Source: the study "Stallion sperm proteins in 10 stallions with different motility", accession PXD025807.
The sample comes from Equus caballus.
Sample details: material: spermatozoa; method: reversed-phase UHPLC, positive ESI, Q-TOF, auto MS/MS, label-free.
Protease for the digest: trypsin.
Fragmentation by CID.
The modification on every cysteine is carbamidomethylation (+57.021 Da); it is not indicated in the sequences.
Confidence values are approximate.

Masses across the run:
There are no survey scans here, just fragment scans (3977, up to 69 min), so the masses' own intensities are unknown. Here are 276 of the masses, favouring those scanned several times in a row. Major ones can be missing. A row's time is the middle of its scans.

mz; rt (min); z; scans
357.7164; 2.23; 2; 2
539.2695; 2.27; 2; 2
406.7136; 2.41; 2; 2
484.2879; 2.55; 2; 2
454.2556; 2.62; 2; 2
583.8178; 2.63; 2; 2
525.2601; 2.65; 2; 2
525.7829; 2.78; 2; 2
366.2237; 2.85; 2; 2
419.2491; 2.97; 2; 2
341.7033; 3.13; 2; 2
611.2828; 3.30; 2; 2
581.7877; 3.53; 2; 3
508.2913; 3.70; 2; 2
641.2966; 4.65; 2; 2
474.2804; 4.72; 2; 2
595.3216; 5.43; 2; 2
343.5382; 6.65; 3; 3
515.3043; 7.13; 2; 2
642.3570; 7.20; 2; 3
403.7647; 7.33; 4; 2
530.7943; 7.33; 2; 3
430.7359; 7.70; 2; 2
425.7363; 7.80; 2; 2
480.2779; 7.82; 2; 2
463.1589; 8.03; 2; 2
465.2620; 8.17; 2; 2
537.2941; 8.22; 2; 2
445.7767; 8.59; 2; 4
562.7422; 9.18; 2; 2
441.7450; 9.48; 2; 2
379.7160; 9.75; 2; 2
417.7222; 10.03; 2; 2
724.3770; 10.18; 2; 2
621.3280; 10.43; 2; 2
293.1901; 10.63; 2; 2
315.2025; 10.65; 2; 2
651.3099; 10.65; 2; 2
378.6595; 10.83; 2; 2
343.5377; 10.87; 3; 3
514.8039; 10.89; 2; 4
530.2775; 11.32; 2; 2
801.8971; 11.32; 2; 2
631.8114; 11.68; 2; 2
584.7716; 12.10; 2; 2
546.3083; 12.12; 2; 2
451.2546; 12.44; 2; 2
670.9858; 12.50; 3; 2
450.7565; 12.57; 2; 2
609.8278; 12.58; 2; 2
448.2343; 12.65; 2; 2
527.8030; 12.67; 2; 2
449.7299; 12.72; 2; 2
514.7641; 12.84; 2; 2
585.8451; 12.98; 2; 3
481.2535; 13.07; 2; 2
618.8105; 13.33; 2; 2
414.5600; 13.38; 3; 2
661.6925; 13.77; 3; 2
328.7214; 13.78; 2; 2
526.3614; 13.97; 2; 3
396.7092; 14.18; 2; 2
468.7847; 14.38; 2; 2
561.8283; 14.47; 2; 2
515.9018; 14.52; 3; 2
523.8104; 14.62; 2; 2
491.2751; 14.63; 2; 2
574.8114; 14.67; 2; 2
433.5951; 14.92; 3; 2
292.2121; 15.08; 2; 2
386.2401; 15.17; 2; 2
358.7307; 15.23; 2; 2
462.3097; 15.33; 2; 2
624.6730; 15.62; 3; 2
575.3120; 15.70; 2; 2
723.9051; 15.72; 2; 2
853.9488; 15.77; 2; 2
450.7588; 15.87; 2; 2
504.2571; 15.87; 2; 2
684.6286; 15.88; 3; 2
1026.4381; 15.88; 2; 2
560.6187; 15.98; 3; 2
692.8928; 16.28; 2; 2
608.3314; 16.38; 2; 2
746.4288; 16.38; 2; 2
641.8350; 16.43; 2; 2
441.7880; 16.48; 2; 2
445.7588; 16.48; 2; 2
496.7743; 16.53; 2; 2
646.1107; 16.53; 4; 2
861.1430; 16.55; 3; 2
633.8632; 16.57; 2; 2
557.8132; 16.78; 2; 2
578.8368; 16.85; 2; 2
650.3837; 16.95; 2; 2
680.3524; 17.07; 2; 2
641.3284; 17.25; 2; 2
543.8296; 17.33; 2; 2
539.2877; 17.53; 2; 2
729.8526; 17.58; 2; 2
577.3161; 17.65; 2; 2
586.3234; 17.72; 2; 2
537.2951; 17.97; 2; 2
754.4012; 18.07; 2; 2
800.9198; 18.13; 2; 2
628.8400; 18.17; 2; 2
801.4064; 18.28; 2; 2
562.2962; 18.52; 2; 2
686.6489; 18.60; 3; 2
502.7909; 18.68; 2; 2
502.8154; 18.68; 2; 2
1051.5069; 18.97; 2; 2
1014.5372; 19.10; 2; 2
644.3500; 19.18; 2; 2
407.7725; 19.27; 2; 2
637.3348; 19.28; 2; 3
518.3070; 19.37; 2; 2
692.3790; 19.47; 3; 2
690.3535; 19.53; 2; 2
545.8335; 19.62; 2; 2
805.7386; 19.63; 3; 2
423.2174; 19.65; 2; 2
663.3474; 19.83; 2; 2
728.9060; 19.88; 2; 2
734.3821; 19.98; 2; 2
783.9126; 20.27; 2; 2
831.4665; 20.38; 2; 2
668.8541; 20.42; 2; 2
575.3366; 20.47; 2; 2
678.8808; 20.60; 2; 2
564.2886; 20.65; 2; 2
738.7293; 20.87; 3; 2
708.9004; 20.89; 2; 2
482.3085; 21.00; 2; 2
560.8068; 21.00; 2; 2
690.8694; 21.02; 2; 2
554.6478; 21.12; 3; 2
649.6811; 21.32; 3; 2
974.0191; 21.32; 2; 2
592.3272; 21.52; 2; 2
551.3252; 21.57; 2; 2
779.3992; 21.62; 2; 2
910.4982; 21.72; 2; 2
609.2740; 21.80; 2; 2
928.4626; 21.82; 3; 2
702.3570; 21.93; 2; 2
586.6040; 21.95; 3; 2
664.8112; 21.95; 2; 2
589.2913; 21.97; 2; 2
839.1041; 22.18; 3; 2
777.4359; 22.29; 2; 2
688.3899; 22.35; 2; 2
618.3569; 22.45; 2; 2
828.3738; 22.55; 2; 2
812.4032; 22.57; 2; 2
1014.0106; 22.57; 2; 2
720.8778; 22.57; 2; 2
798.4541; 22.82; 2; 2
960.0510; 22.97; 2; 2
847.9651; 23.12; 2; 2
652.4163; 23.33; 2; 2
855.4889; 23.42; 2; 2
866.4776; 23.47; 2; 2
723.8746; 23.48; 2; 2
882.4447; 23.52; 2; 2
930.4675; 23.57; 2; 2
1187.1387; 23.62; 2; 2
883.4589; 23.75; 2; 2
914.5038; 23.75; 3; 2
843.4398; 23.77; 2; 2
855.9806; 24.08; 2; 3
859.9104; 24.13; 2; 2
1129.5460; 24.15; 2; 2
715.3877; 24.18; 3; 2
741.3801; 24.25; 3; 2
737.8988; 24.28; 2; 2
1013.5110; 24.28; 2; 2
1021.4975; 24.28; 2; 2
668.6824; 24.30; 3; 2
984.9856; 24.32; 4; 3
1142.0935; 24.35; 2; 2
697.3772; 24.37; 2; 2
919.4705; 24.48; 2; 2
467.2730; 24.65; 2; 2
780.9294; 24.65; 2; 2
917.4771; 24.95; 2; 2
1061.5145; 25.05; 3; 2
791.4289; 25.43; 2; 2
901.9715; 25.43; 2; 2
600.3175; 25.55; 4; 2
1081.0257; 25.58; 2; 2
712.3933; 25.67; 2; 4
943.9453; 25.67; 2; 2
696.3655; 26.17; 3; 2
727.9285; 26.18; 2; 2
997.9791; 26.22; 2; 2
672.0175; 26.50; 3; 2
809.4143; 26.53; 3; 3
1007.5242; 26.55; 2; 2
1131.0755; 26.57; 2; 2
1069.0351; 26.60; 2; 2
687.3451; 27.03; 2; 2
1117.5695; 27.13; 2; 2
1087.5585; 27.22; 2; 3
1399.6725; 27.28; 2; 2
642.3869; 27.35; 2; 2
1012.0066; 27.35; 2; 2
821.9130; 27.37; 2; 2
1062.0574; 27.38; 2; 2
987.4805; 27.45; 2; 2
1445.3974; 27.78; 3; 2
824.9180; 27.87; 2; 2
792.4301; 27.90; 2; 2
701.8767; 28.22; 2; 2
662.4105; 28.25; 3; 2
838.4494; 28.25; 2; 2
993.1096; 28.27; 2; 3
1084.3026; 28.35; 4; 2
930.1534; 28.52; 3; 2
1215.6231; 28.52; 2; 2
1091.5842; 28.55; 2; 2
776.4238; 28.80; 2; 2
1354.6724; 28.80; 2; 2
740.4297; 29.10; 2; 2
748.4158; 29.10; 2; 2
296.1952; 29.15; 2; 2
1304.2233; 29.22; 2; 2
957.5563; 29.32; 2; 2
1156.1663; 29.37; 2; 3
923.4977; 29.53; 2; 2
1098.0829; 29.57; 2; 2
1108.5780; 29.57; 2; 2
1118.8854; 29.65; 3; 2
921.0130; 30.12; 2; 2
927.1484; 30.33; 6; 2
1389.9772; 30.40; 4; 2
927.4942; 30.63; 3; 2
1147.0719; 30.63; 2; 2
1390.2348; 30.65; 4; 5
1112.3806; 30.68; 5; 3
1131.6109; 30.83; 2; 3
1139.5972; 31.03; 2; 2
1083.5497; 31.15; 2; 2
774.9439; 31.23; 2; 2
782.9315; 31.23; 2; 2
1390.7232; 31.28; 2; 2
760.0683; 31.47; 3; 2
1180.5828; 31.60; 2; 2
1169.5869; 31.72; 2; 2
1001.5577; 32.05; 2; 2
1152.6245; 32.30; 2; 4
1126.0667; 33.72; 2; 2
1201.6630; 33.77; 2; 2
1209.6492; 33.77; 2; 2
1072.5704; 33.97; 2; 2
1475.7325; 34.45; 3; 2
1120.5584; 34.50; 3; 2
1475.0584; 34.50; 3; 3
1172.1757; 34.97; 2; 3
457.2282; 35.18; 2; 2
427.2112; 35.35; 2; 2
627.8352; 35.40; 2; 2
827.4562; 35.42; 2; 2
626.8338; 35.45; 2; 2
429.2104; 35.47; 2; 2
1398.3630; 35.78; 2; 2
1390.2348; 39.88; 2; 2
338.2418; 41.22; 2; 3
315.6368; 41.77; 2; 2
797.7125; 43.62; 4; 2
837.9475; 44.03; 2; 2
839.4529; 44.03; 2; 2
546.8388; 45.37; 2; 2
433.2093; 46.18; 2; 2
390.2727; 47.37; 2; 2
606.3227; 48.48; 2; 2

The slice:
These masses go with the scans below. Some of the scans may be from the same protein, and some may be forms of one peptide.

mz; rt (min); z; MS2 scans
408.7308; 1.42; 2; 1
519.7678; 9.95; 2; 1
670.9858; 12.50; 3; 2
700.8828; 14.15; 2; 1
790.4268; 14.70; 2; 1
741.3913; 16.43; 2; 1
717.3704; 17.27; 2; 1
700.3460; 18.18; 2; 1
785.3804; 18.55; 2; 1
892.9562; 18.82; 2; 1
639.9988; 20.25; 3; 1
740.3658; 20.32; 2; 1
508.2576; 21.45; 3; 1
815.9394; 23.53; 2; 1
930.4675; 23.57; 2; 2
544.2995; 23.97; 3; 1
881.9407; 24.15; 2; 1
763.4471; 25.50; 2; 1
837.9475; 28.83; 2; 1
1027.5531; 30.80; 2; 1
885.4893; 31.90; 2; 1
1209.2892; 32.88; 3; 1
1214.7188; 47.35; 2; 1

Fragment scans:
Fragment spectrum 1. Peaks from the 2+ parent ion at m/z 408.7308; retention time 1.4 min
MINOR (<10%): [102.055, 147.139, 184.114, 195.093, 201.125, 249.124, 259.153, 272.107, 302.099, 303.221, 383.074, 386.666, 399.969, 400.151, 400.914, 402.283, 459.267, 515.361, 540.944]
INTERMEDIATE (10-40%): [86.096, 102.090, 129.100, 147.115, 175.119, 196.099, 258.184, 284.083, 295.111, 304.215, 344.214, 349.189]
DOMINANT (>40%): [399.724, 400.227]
Explained peaks: none made
Match: no confident match

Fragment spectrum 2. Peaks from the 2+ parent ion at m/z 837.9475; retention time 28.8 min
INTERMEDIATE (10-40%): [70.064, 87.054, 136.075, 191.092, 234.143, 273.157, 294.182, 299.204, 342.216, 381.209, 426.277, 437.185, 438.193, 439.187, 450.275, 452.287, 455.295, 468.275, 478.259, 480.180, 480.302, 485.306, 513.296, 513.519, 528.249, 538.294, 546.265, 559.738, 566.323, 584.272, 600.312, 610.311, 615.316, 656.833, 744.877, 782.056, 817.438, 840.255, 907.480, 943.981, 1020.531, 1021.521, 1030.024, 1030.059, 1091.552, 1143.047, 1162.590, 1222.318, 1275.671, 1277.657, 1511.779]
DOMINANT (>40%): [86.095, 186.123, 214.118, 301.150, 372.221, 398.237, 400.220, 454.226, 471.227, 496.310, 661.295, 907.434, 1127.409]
Explained peaks:
| m/z | ion |
|---|---|
| 294.182 | y2 |
| 546.265 | y4 |
| 661.295 | y5 |
| 907.434 | y7 |
| 454.226 | y7^2 |
| 1020.531 | y8 |
| 1091.552 | y9 |
| 1162.590 | y10 |
| 1275.671 | y11 |
| 301.150 | b3 |
| 400.220 | b4 |
| 513.296 | b5 |
| 528.249 | y4-H2O |
| 566.323 | b6-H2O |
| 273.157 | a3 |
| 372.221 | a4 |
| 485.306 | a5 |
| 398.237 | int NVLA |
| 86.095 | Imm-L/I |
Match: SVNVLAAIVFDHDFK (99%)
Source protein: ATP binding cassette subfamily A member 14 (ABCA14, F6UX18)

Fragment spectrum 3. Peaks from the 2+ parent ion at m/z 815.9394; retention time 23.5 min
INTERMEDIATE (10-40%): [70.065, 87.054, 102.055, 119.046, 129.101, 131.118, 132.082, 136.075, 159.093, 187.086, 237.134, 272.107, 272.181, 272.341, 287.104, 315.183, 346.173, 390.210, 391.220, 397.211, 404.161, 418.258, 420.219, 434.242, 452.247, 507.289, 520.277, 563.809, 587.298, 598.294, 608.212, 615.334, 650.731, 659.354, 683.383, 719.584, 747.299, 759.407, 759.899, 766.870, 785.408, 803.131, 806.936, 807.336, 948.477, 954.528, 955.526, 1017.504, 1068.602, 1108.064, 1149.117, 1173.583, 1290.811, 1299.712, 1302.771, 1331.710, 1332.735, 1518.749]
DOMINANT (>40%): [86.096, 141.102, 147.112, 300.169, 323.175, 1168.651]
Explained peaks:
| m/z | ion |
|---|---|
| 147.112 | y1 |
| 390.210 | y3 |
| 683.383 | y6 |
| 954.528 | y8 |
| 1168.651 | y10 |
| 1331.710 | y11 |
| 759.407 | y12^2 |
| 300.169 | b2 |
| 948.477 | b7 |
| 129.101 | y1-H2O |
| 315.183 | y2-H2O |
| 659.354 | b5-H2O |
| 272.181 | a2 |
| 806.936 | precursor-H2O^2 |
| 70.065 | Imm-P |
| 86.096 | Imm-L/I |
| 136.075 | Imm-Y |
| 159.093 | Imm-W |
Match: LWYTLDRPPVGWK (99%)
Source protein: NADH-cytochrome b5 reductase (CYB5R2, A0A9L0TM57)

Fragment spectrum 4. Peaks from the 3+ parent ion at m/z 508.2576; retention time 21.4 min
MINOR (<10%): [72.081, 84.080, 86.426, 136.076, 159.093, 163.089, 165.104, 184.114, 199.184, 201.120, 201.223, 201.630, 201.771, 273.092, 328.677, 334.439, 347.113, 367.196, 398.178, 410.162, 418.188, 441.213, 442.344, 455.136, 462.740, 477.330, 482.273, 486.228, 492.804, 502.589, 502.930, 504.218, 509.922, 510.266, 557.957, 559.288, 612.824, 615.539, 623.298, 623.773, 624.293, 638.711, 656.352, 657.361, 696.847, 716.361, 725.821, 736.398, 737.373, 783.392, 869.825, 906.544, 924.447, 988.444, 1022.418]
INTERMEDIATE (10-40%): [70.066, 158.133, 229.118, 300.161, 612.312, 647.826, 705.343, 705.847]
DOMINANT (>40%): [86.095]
Explained peaks:
| m/z | ion |
|---|---|
| 559.288 | y4 |
| 656.352 | y5 |
| 328.677 | y5^2 |
| 924.447 | y7 |
| 612.312 | y9^2 |
| 647.826 | y10^2 |
| 705.343 | y11^2 |
| 229.118 | b2 |
| 201.120 | a2 |
| 502.589 | precursor-NH3^3 |
| 70.066 | Imm-P |
| 84.080 | Imm-K-NH3 |
| 86.095 | Imm-L/I |
| 159.093 | Imm-W |
Match: LDALWHMPHFQK (99%)
Source protein: Cilia and flagella associated protein 77 (CFAP77, A0A5F5PX75)

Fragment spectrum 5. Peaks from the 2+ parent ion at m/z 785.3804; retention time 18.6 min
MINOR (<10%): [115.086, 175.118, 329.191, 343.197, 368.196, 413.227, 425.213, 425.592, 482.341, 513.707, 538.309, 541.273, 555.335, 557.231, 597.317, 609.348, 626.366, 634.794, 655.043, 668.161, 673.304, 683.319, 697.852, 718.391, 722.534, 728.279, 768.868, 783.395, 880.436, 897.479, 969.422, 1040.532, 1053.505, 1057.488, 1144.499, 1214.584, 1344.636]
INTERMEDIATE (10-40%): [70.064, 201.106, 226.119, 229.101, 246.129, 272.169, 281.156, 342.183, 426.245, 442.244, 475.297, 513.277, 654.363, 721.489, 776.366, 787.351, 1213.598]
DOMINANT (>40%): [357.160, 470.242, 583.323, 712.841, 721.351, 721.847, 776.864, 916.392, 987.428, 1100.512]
Explained peaks:
| m/z | ion |
|---|---|
| 175.118 | y1 |
| 272.169 | y2 |
| 329.191 | y3 |
| 426.245 | y4 |
| 513.277 | y5 |
| 673.304 | y6 |
| 787.351 | y7 |
| 916.392 | y8 |
| 987.428 | y9 |
| 1100.512 | y10 |
| 1213.598 | y11 |
| 1344.636 | y12 |
| 721.351 | y13^2 |
| 226.119 | b3 |
| 357.160 | b4 |
| 470.242 | b5 |
| 583.323 | b6 |
| 654.363 | b7 |
| 783.395 | b8 |
| 1057.488 | b10 |
| 1144.499 | b11 |
| 969.422 | y9-H2O |
| 712.841 | y13-NH3^2 |
| 442.244 | a5 |
| 555.335 | a6 |
| 626.366 | a7 |
| 776.366 | precursor-H2O^2 |
| 776.864 | precursor-NH3^2 |
| 201.106 | int PM-CO |
| 229.101 | int PM |
| 342.183 | int PML |
| 70.064 | Imm-P |
| 721.847 | y13^2 iso1 |
Match: GAPMLLAENCSPGPR (99%)
Source protein: Ciliary microtubule associated protein 1A (CIMAP1A, F7E390)

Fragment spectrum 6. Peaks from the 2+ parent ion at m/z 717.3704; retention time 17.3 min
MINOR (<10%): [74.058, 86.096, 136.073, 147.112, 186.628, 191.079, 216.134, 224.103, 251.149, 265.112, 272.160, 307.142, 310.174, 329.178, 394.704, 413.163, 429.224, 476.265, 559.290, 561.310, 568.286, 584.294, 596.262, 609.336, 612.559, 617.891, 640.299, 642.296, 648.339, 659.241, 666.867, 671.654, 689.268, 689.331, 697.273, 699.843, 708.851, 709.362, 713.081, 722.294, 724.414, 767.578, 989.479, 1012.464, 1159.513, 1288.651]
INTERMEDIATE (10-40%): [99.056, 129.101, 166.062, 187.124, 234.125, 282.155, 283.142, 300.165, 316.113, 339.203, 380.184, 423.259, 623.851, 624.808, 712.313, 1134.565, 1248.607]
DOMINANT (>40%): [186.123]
Explained peaks:
| m/z | ion |
|---|---|
| 147.112 | y1 |
| 310.174 | y2 |
| 423.259 | y3 |
| 1134.565 | y10 |
| 1248.607 | y11 |
| 624.808 | y11^2 |
| 186.123 | b2 |
| 300.165 | b3 |
| 129.101 | y1-H2O |
| 282.155 | b3-H2O |
| 283.142 | b3-NH3 |
| 708.851 | precursor-NH3^2 |
| 316.113 | int DEA |
| 413.163 | int PDEA |
| 86.096 | Imm-L/I |
| 136.073 | Imm-Y |
Match: GKNPDEALADIYK (99%)
Source protein: Tubulin polymerization promoting protein family member 2 (TPPP2, A0A9L0TT02)

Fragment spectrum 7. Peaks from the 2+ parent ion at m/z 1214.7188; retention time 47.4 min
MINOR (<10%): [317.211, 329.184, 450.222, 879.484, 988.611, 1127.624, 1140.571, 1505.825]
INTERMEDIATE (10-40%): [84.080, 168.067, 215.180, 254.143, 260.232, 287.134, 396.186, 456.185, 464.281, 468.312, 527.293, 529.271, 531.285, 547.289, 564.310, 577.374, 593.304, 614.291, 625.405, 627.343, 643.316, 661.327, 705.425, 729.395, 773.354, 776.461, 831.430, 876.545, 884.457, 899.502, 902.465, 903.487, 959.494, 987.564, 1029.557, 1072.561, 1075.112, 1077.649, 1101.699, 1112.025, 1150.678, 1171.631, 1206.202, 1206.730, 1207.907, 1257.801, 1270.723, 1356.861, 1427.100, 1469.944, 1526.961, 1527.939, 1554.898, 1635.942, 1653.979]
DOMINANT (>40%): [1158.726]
Explained peaks:
| m/z | ion |
|---|---|
| 464.281 | y4 |
| 577.374 | y5 |
| 705.425 | y6 |
| 776.461 | y7 |
| 988.611 | y9 |
| 1101.699 | y10 |
| 1158.726 | y11 |
| 1257.801 | y12 |
| 1356.861 | y13 |
| 1469.944 | y14 |
| 1526.961 | y15 |
| 1150.678 | y22^2 |
| 547.289 | b6 |
| 661.327 | b7 |
| 902.465 | b9 |
| 959.494 | b10 |
| 1072.561 | b11 |
| 1171.631 | b12 |
| 1270.723 | b13 |
| 529.271 | b6-H2O |
| 643.316 | b7-H2O |
| 884.457 | b9-H2O |
| 1635.942 | b17-NH3 |
| 1206.202 | precursor-NH3^2 |
| 84.080 | Imm-K-NH3 |
Match: GAFGTLNQLGIVVGILVAQIFGLK (99%)
Source protein: Solute carrier family 2, facilitated glucose transporter member 3 (SLC2A3, A0A9L0RYT5)

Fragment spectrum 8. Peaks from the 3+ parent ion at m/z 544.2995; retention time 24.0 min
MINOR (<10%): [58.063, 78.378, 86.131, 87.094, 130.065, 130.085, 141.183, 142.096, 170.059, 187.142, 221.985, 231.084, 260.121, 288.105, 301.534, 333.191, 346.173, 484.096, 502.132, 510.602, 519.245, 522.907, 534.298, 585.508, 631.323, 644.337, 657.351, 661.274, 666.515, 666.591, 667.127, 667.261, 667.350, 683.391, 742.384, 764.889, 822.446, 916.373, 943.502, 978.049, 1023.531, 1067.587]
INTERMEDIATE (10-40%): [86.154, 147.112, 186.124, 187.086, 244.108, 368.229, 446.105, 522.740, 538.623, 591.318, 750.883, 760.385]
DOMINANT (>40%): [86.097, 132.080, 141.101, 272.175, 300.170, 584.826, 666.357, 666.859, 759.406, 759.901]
The same neutral mass as scan 3, in a different charge state and at about the same time. The peaks in common include scan 3's b2, y1, y6 and y12^2.
Explained peaks:
| m/z | ion |
|---|---|
| 147.112 | y1 |
| 333.191 | y2 |
| 683.391 | y6 |
| 1067.587 | y9 |
| 534.298 | y9^2 |
| 584.826 | y10^2 |
| 666.357 | y11^2 |
| 759.406 | y12^2 |
| 300.170 | b2 |
| 130.085 | y1-NH3 |
| 657.351 | y11-H2O^2 |
| 750.883 | y12-NH3^2 |
| 272.175 | a2 |
| 538.623 | precursor-NH3^3 |
| 244.108 | int GW |
| 86.097 | Imm-L/I |
| 666.859 | y11^2 iso1 |
Match: LWYTLDRPPVGWK (90%)
Source protein: NADH-cytochrome b5 reductase (CYB5R2, A0A9L0TM57)

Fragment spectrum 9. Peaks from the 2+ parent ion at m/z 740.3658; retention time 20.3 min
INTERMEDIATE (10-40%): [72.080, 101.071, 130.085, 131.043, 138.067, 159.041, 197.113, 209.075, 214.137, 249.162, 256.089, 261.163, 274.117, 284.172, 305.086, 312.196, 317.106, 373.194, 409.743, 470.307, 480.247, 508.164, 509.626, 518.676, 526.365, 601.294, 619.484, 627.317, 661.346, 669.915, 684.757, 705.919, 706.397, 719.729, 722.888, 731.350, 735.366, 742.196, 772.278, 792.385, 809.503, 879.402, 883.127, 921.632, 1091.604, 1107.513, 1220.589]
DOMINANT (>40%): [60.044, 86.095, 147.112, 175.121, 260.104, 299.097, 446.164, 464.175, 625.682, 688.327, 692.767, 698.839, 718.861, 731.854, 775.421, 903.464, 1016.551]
Explained peaks:
| m/z | ion |
|---|---|
| 147.112 | y1 |
| 792.385 | y7 |
| 879.402 | y8 |
| 1107.513 | y10 |
| 1220.589 | y11 |
| 260.104 | b2 |
| 373.194 | b3 |
| 601.294 | b5 |
| 688.327 | b6 |
| 130.085 | y1-NH3 |
| 731.350 | precursor-H2O^2 |
| 731.854 | precursor-NH3^2 |
| 60.044 | Imm-S |
| 72.080 | Imm-V |
| 86.095 | Imm-L/I |
Match: VCLDLSPGDYNVK (90%)
Source protein: Alpha-2-macroglobulin like 1 (A2ML1, F6YA47)

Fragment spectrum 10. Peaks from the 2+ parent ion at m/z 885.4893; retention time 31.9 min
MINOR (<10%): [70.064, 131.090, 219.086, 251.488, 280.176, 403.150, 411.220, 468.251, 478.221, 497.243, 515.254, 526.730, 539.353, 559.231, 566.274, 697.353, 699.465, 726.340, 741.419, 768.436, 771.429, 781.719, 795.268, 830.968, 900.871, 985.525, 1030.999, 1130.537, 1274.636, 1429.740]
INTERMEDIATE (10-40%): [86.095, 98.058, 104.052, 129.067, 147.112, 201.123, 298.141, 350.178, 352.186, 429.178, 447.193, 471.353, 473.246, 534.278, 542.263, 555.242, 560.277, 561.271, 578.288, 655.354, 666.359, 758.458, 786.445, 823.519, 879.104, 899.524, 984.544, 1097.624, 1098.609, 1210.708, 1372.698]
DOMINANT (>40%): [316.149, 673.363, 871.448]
Explained peaks:
| m/z | ion |
|---|---|
| 147.112 | y1 |
| 871.448 | y8 |
| 984.544 | y9 |
| 1097.624 | y10 |
| 1210.708 | y11 |
| 771.429 | y14^2 |
| 316.149 | b3 |
| 447.193 | b4 |
| 560.277 | b5 |
| 673.363 | b6 |
| 786.445 | b7 |
| 899.524 | b8 |
| 298.141 | b3-H2O |
| 429.178 | b4-H2O |
| 542.263 | b5-H2O |
| 655.354 | b6-H2O |
| 768.436 | b7-H2O |
| 201.123 | a2 |
| 555.242 | int PNEVD |
| 70.064 | Imm-P |
| 86.095 | Imm-L/I |
| 104.052 | Imm-M |
Match: DLSMILLLPNEVDGLK (99%)
Source protein: a variant or close relative of Serpin domain-containing protein (LOC100057342, A0A9L0RBA5)

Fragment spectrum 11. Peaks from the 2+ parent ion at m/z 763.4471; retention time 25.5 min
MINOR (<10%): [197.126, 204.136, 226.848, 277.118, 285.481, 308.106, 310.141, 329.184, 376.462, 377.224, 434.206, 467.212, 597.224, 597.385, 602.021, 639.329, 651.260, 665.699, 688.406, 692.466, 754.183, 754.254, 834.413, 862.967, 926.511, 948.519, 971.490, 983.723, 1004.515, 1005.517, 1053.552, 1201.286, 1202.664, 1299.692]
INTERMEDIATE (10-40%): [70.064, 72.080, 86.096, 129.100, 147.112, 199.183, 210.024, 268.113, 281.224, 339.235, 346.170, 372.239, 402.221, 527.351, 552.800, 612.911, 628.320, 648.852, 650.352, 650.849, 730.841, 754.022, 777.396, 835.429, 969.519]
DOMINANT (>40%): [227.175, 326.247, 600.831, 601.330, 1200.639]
Explained peaks:
| m/z | ion |
|---|---|
| 147.112 | y1 |
| 204.136 | y2 |
| 834.413 | y8 |
| 1004.515 | y10 |
| 1200.639 | y12 |
| 600.831 | y12^2 |
| 1299.692 | y13 |
| 650.352 | y13^2 |
| 227.175 | b2 |
| 326.247 | b3 |
| 692.466 | b7 |
| 129.100 | y1-H2O |
| 601.330 | y6-NH3 |
| 199.183 | a2 |
| 197.126 | int VP |
| 70.064 | Imm-P |
| 72.080 | Imm-V |
| 86.096 | Imm-L/I |
Match: LIVPVGISELETAGK (90%)
Source protein: Adenylate kinase 8 (AK8, A0A9L0SF14)

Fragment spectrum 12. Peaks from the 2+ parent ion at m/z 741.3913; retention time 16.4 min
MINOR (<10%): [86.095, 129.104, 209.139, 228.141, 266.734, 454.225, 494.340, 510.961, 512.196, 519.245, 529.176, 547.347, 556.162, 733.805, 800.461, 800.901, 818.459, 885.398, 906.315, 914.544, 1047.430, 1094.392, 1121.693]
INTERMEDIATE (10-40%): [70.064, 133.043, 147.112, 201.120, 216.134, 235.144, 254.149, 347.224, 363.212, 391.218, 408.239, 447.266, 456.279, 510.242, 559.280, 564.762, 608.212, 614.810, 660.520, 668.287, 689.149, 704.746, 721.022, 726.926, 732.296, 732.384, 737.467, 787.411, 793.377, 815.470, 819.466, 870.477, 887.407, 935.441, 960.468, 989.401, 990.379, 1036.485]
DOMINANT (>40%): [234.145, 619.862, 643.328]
Explained peaks:
| m/z | ion |
|---|---|
| 147.112 | y1 |
| 234.145 | y2 |
| 347.224 | y3 |
| 547.347 | y5 |
| 818.459 | y8 |
| 614.810 | y11^2 |
| 643.328 | y12^2 |
| 254.149 | b3 |
| 793.377 | b7 |
| 935.441 | b9 |
| 1036.485 | b10 |
| 129.104 | y1-H2O |
| 216.134 | y2-H2O |
| 800.461 | y8-H2O |
| 559.280 | b11-H2O^2 |
| 732.384 | precursor-H2O^2 |
| 70.064 | Imm-P |
| 86.095 | Imm-L/I |
| 133.043 | Imm-C(cam) |
Match: PVGHCLEAATVLSK (99%)
Source protein: Pyruvate dehydrogenase E1 component subunit beta (PDHB, A0A9L0THY9)

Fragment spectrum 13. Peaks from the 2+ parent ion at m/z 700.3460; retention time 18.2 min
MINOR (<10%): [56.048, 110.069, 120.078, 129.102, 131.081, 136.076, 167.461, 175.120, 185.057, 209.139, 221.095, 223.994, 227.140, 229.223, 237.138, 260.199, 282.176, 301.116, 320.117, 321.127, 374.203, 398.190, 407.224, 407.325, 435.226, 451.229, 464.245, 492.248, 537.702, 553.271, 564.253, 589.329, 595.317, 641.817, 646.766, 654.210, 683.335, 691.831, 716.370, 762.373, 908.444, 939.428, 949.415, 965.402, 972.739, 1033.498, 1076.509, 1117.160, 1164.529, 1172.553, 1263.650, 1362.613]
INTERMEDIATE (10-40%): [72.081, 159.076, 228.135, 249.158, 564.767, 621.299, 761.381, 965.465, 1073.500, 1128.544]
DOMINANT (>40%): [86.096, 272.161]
Explained peaks:
| m/z | ion |
|---|---|
| 260.199 | y2 |
| 589.329 | y5 |
| 761.381 | y7 |
| 908.444 | y8 |
| 965.465 | y9 |
| 1128.544 | y10 |
| 564.767 | y10^2 |
| 159.076 | b2 |
| 272.161 | b3 |
| 435.226 | b4 |
| 492.248 | b5 |
| 939.428 | b9 |
| 129.102 | y1-H2O |
| 621.299 | b6-H2O |
| 131.081 | a2 |
| 691.831 | precursor-NH3^2 |
| 228.135 | int NL |
| 301.116 | int GDQ |
| 86.096 | Imm-L/I |
| 120.078 | Imm-F |
| 136.076 | Imm-Y |
Match: SAIYGFGDQSNLK (99%)
Source protein: Saccharopine dehydrogenase-like oxidoreductase (SCCPDH, F6VHF2)

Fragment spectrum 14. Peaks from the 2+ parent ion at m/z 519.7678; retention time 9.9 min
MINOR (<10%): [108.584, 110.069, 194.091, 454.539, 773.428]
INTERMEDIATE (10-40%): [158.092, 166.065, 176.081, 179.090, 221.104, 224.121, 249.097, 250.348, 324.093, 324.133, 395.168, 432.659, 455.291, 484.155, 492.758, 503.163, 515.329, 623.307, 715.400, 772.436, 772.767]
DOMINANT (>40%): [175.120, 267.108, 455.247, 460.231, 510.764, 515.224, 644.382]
Explained peaks:
| m/z | ion |
|---|---|
| 175.120 | y1 |
| 515.329 | y4 |
| 644.382 | y5 |
| 715.400 | y6 |
| 772.436 | y7 |
| 455.247 | y8^2 |
| 267.108 | b2 |
| 324.133 | b3 |
| 395.168 | b4 |
| 158.092 | y1-NH3 |
| 249.097 | b2-H2O |
| 510.764 | precursor-H2O^2 |
| 110.069 | Imm-H |
Match: EHGAELNLR (99%)
Source protein: Glucose-6-phosphate isomerase (GPI, A0A9L0SXU9)

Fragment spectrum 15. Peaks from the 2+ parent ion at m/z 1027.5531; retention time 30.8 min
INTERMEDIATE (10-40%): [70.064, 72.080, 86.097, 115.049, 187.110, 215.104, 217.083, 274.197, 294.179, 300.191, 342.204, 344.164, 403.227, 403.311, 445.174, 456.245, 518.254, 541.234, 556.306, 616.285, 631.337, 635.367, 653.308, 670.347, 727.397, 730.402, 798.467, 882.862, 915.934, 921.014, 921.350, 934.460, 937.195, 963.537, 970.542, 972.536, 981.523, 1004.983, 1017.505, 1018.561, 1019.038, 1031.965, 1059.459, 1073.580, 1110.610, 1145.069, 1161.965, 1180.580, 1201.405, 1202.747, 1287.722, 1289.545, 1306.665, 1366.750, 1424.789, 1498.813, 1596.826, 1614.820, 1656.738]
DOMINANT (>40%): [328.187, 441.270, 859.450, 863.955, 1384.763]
Explained peaks:
| m/z | ion |
|---|---|
| 403.227 | y3 |
| 518.254 | y4 |
| 631.337 | y5 |
| 730.402 | y6 |
| 859.450 | y7 |
| 972.536 | y8 |
| 1073.580 | y9 |
| 1287.722 | y11 |
| 1384.763 | y12 |
| 1498.813 | y13 |
| 863.955 | y15^2 |
| 215.104 | b2 |
| 328.187 | b3 |
| 441.270 | b4 |
| 556.306 | b5 |
| 670.347 | b6 |
| 981.523 | b9 |
| 635.367 | y11-H2O^2 |
| 1366.750 | y12-H2O |
| 1596.826 | y14-NH3 |
| 653.308 | b6-NH3 |
| 1306.665 | b12-H2O |
| 187.110 | a2 |
| 300.191 | a3 |
| 1018.561 | precursor-H2O^2 |
| 1019.038 | precursor-NH3^2 |
| 342.204 | int ILD |
| 456.245 | int ILDN |
| 70.064 | Imm-P |
| 72.080 | Imm-V |
| 86.097 | Imm-L/I |
Match: DVILDNPTLTLEVLDEVR (99%)
Source protein: protein-glutamine gamma-glutamyltransferase (TGM3, F6YMM5)

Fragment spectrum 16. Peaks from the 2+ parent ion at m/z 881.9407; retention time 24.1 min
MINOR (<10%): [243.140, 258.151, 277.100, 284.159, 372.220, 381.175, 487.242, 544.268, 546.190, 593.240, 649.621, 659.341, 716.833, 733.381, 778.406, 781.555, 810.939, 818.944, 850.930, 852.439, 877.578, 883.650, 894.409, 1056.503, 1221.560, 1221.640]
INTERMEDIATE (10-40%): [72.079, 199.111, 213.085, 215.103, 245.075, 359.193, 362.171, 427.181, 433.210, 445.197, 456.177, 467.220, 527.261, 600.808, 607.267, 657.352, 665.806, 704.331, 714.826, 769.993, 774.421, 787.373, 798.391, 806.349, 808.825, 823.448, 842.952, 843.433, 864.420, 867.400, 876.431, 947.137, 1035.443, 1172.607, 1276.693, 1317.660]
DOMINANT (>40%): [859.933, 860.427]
Explained peaks:
| m/z | ion |
|---|---|
| 487.242 | y4 |
| 544.268 | y5 |
| 657.352 | y6 |
| 843.433 | y7 |
| 1317.660 | y11 |
| 659.341 | y11^2 |
| 445.197 | b4 |
| 806.349 | b7 |
| 213.085 | b2-H2O |
| 427.181 | b4-H2O |
| 72.079 | Imm-V |
Match: ETVDPTYLWIGPNEK at M+1 (85%)
Source protein: Zona pellucida binding protein 2 (ZPBP2, A0A9L0SAS8)

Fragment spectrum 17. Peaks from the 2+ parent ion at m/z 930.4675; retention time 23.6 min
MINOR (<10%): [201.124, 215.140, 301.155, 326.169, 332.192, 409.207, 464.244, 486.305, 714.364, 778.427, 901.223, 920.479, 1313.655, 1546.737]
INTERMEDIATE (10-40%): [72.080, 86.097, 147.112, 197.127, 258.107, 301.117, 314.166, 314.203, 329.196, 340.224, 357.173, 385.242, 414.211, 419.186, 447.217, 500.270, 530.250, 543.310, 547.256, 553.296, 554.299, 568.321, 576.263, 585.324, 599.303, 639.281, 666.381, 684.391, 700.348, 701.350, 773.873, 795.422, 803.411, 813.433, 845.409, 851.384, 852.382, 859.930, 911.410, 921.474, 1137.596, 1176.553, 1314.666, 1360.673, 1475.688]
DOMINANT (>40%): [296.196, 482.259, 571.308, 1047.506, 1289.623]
Explained peaks:
| m/z | ion |
|---|---|
| 147.112 | y1 |
| 332.192 | y3 |
| 447.217 | y4 |
| 576.263 | y5 |
| 851.384 | y7 |
| 1047.506 | y9 |
| 1176.553 | y10 |
| 1289.623 | y11 |
| 1360.673 | y12 |
| 1475.688 | y13 |
| 1546.737 | y14 |
| 773.873 | y14^2 |
| 215.140 | b2 |
| 314.203 | b3 |
| 385.242 | b4 |
| 500.270 | b5 |
| 571.308 | b6 |
| 684.391 | b7 |
| 813.433 | b8 |
| 1137.596 | b11 |
| 197.127 | b2-H2O |
| 296.196 | b3-H2O |
| 482.259 | b5-H2O |
| 553.296 | b6-H2O |
| 666.381 | b7-H2O |
| 795.422 | b8-H2O |
| 543.310 | a6 |
| 921.474 | precursor-H2O^2 |
| 201.124 | int TV |
| 258.107 | int ADA |
| 326.169 | int EPV |
| 72.080 | Imm-V |
| 86.097 | Imm-L/I |
Match: LTVADALEPVQFEDGQK (99%)
Source protein: cAMP-dependent protein kinase type I-alpha regulatory subunit (PRKAR1A, A0A9L0TGY4)

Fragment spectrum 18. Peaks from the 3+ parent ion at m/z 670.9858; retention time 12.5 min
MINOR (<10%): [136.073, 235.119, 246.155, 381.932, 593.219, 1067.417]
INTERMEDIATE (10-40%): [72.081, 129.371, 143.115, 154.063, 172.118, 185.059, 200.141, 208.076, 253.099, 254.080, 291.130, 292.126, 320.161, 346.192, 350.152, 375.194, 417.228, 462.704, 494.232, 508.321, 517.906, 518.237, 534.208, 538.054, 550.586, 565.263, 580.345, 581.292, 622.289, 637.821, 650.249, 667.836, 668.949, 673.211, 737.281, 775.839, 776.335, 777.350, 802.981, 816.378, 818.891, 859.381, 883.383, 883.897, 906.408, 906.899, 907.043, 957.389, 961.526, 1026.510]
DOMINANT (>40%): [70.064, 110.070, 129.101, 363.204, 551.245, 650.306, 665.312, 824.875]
Explained peaks:
| m/z | ion |
|---|---|
| 246.155 | y2 |
| 375.194 | y3 |
| 650.249 | y5 |
| 737.281 | y6 |
| 551.245 | y9^2 |
| 650.306 | y11^2 |
| 824.875 | y14^2 |
| 906.408 | y15^2 |
| 200.141 | b2 |
| 363.204 | b3 |
| 581.292 | b10^2 |
| 818.891 | b14^2 |
| 816.378 | y14-NH3^2 |
| 665.312 | precursor-NH3^3 |
| 235.119 | int PH |
| 70.064 | Imm-P |
| 72.081 | Imm-V |
| 110.070 | Imm-H |
| 136.073 | Imm-Y |
Match: AKYPHDVVNHLSCDEAR (99%)
Source protein: Sperm acrosome associated 9 (SPACA9, F6V308)

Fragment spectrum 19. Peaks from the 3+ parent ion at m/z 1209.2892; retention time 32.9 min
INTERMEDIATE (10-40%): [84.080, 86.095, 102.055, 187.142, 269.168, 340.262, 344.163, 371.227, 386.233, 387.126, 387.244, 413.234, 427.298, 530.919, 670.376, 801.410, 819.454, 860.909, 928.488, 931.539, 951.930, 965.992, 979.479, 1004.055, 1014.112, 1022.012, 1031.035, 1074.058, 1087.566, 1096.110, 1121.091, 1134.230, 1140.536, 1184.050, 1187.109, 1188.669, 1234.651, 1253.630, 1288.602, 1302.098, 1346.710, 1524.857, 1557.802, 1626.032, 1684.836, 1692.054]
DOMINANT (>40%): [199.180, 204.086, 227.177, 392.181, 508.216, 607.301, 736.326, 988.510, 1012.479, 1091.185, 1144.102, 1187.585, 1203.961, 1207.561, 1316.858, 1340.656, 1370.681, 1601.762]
Explained peaks:
| m/z | ion |
|---|---|
| 508.216 | y4 |
| 736.326 | y6 |
| 1012.479 | y8 |
| 1140.536 | y9 |
| 1253.630 | y10 |
| 1340.656 | y11 |
| 227.177 | b2 |
| 340.262 | b3 |
| 427.298 | b4 |
| 670.376 | b6 |
| 1524.857 | b13 |
| 1187.109 | b21^2 |
| 928.488 | b16-H2O^2 |
| 1022.012 | b18-NH3^2 |
| 1234.651 | b22-H2O^2 |
| 199.180 | a2 |
| 371.227 | int GLLS |
| 392.181 | int YLD |
| 84.080 | Imm-K-NH3 |
| 86.095 | Imm-L/I |
| 102.055 | Imm-E |
Match: LILSENFLSELHKDSFEGLLSLQYLDLSCNK (90%)
Source protein: LRRC37A/B like protein 1 C-terminal domain-containing protein (LOC100063851, A0A9L0T5T2)

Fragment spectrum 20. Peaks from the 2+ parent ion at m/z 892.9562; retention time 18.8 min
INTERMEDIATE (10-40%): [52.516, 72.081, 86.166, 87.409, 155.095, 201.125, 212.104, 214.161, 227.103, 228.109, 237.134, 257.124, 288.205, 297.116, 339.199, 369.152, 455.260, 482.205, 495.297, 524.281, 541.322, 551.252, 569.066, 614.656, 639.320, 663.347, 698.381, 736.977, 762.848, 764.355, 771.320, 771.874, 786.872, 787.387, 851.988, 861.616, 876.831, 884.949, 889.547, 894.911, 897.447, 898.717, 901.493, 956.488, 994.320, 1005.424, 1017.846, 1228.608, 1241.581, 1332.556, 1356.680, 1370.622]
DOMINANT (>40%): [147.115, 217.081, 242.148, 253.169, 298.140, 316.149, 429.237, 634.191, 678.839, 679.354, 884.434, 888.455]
Explained peaks:
| m/z | ion |
|---|---|
| 147.115 | y1 |
| 888.455 | y8 |
| 1356.680 | y12 |
| 678.839 | y12^2 |
| 217.081 | b2 |
| 316.149 | b3 |
| 429.237 | b4 |
| 897.447 | b8 |
| 298.140 | b3-H2O |
| 884.434 | precursor-NH3^2 |
| 72.081 | Imm-V |
Match: DTVLPEIEGAKPQMEK (90%)
Source protein: Solute carrier family 9 member B1 (SLC9B1, F6SVC3)

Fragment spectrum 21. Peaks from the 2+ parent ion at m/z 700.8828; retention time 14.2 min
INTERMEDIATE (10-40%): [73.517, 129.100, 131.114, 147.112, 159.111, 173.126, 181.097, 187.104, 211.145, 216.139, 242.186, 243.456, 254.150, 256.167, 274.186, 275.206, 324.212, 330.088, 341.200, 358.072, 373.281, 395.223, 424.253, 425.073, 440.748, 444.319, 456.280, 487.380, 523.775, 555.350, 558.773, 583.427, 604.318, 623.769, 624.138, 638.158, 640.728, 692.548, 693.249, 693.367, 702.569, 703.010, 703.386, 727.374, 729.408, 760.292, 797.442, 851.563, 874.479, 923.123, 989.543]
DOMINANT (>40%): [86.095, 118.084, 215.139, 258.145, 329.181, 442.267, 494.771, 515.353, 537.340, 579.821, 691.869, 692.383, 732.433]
Explained peaks:
| m/z | ion |
|---|---|
| 147.112 | y1 |
| 275.206 | y2 |
| 604.318 | y5 |
| 703.386 | y6 |
| 494.771 | y9^2 |
| 579.821 | y11^2 |
| 797.442 | b8 |
| 129.100 | y1-H2O |
| 395.223 | b4-H2O |
| 215.139 | a2 |
| 691.869 | precursor-H2O^2 |
| 692.383 | precursor-NH3^2 |
| 329.181 | int EAK |
| 86.095 | Imm-L/I |
Match: ELIGPSTVEEAKK (95%)
Source protein: Thioredoxin domain-containing protein 3 (NME8, F7A1E6)

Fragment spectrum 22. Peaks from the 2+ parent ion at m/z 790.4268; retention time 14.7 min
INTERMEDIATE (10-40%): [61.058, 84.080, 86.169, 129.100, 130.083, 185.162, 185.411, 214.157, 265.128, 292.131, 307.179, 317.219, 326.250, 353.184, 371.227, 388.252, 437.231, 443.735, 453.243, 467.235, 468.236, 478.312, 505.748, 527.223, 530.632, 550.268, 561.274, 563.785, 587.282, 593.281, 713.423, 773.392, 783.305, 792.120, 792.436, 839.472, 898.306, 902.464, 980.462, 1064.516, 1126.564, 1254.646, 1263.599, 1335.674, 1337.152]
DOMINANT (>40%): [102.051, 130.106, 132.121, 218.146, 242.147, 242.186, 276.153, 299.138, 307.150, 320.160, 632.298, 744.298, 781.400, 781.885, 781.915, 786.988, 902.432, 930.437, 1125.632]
Explained peaks: none made
Match: unknown

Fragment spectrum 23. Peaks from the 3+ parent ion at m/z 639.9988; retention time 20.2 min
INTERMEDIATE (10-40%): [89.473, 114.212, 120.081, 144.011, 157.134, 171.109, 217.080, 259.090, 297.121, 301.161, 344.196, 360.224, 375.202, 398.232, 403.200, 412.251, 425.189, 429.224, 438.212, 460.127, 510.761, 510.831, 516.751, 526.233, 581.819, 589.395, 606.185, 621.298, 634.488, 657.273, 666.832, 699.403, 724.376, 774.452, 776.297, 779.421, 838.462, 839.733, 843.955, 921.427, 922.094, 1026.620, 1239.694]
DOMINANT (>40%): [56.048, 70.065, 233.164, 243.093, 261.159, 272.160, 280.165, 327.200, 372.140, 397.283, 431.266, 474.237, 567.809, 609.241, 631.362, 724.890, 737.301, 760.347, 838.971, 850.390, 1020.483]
Explained peaks:
| m/z | ion |
|---|---|
| 581.819 | y9^2 |
| 631.362 | y10^2 |
| 838.462 | y13^2 |
| 243.093 | b2 |
| 372.140 | b3 |
| 70.065 | Imm-P |
| 838.971 | y13^2 iso1 |
Match: [Acetyl]-AEEVWVGTWRPHRPR (90%)
Source protein: Ciliary microtubule associated protein 1A (CIMAP1A, F7E390)
Likely also present: LFVALQGCMNK, charge 2, m/z 640.83; its peaks: b2 261.159, b4 431.266, y6 737.301, y7 850.390, y8 921.427

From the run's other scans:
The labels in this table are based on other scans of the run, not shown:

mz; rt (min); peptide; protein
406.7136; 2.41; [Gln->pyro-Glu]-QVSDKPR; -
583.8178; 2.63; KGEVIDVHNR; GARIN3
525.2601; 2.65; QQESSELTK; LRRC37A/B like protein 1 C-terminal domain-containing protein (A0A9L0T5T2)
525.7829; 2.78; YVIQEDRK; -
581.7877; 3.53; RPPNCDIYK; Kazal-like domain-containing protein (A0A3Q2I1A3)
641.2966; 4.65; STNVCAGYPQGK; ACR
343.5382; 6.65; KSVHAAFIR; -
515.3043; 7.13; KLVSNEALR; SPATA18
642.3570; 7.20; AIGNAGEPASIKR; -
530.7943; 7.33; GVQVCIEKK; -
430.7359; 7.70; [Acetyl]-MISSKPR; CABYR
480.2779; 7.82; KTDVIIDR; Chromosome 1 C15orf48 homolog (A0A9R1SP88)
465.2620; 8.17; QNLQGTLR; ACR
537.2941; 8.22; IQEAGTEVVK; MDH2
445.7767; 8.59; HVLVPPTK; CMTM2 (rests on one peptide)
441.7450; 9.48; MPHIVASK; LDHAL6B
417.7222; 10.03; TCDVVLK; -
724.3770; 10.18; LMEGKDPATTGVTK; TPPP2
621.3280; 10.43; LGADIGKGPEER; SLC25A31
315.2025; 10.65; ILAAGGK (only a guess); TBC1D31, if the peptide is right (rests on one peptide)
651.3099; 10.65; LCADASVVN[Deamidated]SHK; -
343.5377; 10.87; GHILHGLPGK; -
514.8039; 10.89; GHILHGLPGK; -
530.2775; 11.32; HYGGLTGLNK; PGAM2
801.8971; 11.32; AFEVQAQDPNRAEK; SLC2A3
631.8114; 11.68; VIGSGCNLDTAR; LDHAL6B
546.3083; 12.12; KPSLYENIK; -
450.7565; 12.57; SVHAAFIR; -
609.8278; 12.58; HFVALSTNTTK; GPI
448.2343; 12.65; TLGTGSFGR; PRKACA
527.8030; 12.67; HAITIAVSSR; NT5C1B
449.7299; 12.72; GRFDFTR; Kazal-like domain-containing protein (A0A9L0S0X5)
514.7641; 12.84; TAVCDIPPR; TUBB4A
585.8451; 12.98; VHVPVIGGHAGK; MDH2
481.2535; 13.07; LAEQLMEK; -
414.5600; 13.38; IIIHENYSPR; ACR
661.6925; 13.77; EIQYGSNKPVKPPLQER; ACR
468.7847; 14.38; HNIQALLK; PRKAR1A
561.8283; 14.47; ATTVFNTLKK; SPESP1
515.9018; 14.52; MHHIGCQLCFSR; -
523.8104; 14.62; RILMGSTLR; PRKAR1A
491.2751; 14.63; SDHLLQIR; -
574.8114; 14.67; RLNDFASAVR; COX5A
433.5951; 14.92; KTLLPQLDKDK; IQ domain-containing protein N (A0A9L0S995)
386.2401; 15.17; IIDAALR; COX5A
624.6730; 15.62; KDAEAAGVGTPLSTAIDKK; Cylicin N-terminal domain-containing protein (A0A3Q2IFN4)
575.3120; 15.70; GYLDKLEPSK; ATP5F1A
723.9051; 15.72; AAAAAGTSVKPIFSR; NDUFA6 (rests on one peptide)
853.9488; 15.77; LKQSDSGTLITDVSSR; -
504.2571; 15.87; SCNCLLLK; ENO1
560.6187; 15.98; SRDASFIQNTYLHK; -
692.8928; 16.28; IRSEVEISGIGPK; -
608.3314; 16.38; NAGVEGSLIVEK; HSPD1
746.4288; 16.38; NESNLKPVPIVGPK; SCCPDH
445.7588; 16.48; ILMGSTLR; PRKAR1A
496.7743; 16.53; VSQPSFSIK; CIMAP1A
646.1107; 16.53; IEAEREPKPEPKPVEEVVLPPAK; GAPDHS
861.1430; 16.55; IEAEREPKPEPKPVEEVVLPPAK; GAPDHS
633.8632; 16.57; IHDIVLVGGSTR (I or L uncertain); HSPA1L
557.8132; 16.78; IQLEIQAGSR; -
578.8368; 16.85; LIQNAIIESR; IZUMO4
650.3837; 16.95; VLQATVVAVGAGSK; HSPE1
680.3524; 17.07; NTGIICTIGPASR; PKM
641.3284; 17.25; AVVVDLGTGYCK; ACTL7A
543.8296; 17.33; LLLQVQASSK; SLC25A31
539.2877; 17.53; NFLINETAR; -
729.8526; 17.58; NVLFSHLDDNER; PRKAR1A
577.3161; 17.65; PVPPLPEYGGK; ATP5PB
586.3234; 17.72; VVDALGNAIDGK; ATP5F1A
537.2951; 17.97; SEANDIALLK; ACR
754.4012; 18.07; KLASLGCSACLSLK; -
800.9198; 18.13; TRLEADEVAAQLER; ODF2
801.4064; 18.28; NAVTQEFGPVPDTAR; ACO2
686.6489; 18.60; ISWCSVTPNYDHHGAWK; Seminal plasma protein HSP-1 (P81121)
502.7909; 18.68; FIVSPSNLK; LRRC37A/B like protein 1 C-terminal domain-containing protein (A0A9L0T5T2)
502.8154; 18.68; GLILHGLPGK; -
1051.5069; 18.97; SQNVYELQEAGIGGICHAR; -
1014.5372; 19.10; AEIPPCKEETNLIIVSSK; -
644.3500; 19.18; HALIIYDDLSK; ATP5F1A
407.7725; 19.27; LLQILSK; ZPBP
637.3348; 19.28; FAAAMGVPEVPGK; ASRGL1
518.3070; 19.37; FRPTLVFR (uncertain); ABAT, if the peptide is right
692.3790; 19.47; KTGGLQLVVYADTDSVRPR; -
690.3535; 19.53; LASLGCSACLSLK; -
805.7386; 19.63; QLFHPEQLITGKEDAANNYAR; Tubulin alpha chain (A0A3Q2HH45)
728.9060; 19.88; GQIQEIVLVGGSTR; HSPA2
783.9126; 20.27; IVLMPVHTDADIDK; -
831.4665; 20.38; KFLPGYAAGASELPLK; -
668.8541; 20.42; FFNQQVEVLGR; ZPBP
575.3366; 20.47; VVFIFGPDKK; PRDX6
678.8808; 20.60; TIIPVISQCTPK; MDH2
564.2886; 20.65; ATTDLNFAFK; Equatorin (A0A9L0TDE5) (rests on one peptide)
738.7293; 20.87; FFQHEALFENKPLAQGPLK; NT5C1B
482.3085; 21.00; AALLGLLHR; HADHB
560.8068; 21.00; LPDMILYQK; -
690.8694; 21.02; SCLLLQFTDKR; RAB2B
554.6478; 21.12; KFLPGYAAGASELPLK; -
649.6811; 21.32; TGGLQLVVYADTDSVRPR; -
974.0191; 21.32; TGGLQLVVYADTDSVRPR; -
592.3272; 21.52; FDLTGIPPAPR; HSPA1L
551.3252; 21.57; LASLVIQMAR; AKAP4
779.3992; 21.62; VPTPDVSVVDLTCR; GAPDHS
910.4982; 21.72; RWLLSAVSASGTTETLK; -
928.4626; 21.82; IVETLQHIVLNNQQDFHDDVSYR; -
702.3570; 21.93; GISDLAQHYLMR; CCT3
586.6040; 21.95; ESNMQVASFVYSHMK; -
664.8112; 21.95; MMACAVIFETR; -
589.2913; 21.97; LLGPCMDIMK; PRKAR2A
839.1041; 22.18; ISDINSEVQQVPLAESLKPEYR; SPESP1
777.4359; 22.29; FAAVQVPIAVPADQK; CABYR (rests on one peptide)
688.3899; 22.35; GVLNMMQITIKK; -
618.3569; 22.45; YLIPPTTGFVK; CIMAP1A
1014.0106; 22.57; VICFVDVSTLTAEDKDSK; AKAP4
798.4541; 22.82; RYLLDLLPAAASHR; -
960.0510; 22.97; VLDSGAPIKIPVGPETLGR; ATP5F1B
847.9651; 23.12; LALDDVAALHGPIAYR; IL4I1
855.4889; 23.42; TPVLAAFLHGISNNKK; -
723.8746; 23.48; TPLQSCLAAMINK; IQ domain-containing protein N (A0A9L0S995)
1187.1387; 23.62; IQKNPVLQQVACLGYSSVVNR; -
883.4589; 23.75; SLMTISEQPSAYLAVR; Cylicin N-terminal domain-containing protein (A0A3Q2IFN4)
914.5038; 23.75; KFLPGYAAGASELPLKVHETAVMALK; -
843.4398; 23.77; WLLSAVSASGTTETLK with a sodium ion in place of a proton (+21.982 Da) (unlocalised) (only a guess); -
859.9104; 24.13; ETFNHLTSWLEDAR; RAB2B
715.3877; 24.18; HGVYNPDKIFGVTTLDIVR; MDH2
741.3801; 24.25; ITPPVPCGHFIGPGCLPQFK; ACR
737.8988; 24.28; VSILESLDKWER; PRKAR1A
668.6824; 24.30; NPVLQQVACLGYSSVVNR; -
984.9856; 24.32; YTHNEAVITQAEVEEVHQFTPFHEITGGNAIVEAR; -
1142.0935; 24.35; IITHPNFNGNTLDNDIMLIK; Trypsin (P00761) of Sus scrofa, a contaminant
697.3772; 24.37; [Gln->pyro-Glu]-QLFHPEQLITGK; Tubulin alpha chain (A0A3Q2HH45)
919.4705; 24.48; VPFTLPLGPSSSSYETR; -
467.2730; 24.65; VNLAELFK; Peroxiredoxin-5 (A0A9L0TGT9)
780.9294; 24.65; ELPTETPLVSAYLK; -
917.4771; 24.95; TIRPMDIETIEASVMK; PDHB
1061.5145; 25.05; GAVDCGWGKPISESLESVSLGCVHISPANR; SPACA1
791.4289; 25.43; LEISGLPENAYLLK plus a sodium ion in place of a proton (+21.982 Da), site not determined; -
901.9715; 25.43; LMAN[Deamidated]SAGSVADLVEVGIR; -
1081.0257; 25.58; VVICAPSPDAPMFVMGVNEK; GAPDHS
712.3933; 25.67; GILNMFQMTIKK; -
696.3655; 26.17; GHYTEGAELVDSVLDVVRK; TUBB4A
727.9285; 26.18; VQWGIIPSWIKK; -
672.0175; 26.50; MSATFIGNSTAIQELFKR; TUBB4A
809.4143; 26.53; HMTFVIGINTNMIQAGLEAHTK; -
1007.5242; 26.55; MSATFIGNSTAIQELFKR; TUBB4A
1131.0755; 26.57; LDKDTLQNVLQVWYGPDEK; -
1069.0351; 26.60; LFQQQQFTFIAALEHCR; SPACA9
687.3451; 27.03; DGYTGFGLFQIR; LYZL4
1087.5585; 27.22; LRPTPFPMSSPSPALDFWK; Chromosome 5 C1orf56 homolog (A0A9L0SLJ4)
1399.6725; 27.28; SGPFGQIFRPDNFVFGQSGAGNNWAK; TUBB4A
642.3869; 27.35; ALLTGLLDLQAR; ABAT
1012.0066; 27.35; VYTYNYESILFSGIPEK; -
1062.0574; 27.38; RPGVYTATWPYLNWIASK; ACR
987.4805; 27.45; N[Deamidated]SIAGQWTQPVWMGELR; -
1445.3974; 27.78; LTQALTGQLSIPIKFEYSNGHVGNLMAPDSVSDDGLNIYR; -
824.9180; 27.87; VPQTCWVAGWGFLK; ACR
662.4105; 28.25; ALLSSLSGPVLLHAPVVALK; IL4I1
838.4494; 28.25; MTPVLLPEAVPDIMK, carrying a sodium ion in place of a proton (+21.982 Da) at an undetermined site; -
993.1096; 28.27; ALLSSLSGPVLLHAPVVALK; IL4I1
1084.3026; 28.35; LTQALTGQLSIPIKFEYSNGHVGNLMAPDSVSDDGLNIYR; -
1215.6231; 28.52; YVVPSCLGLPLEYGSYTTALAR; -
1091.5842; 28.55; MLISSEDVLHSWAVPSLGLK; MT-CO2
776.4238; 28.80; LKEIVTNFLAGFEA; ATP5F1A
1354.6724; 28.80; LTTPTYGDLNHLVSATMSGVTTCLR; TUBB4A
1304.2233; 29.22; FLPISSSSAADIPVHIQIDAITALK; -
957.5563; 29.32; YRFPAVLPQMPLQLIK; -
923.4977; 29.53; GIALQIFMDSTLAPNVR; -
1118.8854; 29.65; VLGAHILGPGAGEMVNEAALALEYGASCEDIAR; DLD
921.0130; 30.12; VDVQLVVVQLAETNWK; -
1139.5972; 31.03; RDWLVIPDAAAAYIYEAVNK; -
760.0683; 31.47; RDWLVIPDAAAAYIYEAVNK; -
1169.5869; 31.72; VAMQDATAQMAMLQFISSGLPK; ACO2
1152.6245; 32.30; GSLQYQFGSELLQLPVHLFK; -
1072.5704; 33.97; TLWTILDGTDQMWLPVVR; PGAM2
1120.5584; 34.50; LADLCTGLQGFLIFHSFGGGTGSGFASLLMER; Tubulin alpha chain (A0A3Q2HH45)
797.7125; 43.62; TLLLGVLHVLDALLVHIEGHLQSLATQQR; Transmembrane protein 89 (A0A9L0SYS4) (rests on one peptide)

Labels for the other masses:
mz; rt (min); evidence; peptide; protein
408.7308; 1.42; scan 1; no label; -
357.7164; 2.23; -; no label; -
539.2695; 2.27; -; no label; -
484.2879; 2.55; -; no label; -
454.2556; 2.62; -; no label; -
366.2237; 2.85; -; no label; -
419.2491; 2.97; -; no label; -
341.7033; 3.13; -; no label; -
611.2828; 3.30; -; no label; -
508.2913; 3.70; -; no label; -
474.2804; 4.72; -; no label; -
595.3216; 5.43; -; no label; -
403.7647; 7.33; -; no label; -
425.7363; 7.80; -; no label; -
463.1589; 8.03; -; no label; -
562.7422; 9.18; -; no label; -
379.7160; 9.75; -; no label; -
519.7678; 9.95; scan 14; EHGAELNLR; GPI
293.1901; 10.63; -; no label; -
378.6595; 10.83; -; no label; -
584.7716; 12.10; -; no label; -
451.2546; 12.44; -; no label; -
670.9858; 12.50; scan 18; AKYPHDVVNHLSCDEAR; SPACA9
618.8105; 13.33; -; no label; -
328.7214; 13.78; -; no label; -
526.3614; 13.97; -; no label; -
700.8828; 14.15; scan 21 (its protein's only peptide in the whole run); ELIGPSTVEEAKK; NME8 (rests on one peptide)
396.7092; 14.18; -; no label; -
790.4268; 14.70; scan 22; no label; -
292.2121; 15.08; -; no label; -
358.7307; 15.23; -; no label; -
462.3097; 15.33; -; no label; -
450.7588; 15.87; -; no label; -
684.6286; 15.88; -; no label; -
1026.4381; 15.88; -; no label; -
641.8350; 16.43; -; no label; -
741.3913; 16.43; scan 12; PVGHCLEAATVLSK; PDHB
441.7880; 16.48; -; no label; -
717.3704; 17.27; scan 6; GKNPDEALADIYK; TPPP2
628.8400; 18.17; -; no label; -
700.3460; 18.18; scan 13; SAIYGFGDQSNLK; SCCPDH
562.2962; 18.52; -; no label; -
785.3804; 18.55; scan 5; GAPMLLAENCSPGPR; CIMAP1A
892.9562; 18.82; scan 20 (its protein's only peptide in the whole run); DTVLPEIEGAKPQMEK; SLC9B1 (rests on one peptide)
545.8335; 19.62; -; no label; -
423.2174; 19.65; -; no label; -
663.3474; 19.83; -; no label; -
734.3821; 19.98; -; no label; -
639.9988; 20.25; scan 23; [Acetyl]-AEEVWVGTWRPHRPR; CIMAP1A
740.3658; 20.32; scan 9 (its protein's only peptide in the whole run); VCLDLSPGDYNVK; A2ML1 (rests on one peptide)
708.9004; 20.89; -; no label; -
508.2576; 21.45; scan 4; LDALWHMPHFQK; CFAP77
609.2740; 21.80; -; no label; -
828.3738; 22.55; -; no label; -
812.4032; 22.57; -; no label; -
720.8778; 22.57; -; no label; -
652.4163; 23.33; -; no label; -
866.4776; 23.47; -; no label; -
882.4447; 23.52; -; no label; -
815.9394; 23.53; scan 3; LWYTLDRPPVGWK; CYB5R2
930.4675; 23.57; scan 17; LTVADALEPVQFEDGQK; PRKAR1A
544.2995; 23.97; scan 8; LWYTLDRPPVGWK; CYB5R2
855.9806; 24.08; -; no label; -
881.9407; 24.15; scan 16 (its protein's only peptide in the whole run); ETVDPTYLWIGPNEK at M+1; ZPBP2 (rests on one peptide)
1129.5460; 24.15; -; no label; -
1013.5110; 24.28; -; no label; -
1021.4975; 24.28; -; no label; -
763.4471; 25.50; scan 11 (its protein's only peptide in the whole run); LIVPVGISELETAGK; AK8 (rests on one peptide)
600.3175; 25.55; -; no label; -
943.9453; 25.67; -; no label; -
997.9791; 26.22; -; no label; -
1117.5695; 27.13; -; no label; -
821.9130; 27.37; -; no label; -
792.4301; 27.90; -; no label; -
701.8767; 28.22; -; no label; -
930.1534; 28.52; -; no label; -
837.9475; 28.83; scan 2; SVNVLAAIVFDHDFK; ABCA14
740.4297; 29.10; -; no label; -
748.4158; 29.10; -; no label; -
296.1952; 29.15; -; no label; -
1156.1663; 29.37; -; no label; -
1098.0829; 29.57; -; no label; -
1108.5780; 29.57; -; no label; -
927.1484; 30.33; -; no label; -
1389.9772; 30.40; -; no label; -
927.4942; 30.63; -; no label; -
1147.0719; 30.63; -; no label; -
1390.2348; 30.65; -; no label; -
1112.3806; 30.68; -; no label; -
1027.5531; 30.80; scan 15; DVILDNPTLTLEVLDEVR; TGM3
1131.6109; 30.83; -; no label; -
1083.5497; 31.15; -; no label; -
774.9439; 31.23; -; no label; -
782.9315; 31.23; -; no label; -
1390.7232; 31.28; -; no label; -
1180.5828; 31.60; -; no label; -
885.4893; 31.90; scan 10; DLSMILLLPNEVDGLK; a variant or close relative of Serpin domain-containing protein (A0A9L0RBA5)
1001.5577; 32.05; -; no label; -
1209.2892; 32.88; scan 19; LILSENFLSELHKDSFEGLLSLQYLDLSCNK; LRRC37A/B like protein 1 C-terminal domain-containing protein (A0A9L0T5T2)
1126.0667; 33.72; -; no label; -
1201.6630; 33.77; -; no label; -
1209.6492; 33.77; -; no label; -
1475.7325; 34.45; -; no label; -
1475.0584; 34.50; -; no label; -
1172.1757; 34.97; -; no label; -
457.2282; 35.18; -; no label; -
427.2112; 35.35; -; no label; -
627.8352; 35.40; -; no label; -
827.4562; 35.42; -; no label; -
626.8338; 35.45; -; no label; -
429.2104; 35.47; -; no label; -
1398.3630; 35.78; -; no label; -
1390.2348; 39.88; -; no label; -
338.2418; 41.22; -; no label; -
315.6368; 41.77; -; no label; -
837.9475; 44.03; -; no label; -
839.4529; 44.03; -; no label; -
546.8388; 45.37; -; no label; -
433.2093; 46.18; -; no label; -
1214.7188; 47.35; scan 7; GAFGTLNQLGIVVGILVAQIFGLK; SLC2A3
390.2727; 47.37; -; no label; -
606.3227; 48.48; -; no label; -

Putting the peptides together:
- Scans 5 and 23: 2 peptides of Ciliary microtubule associated protein 1A (CIMAP1A, F7E390). These scans cover residues 2-16 and 55-69 of its 258 residues.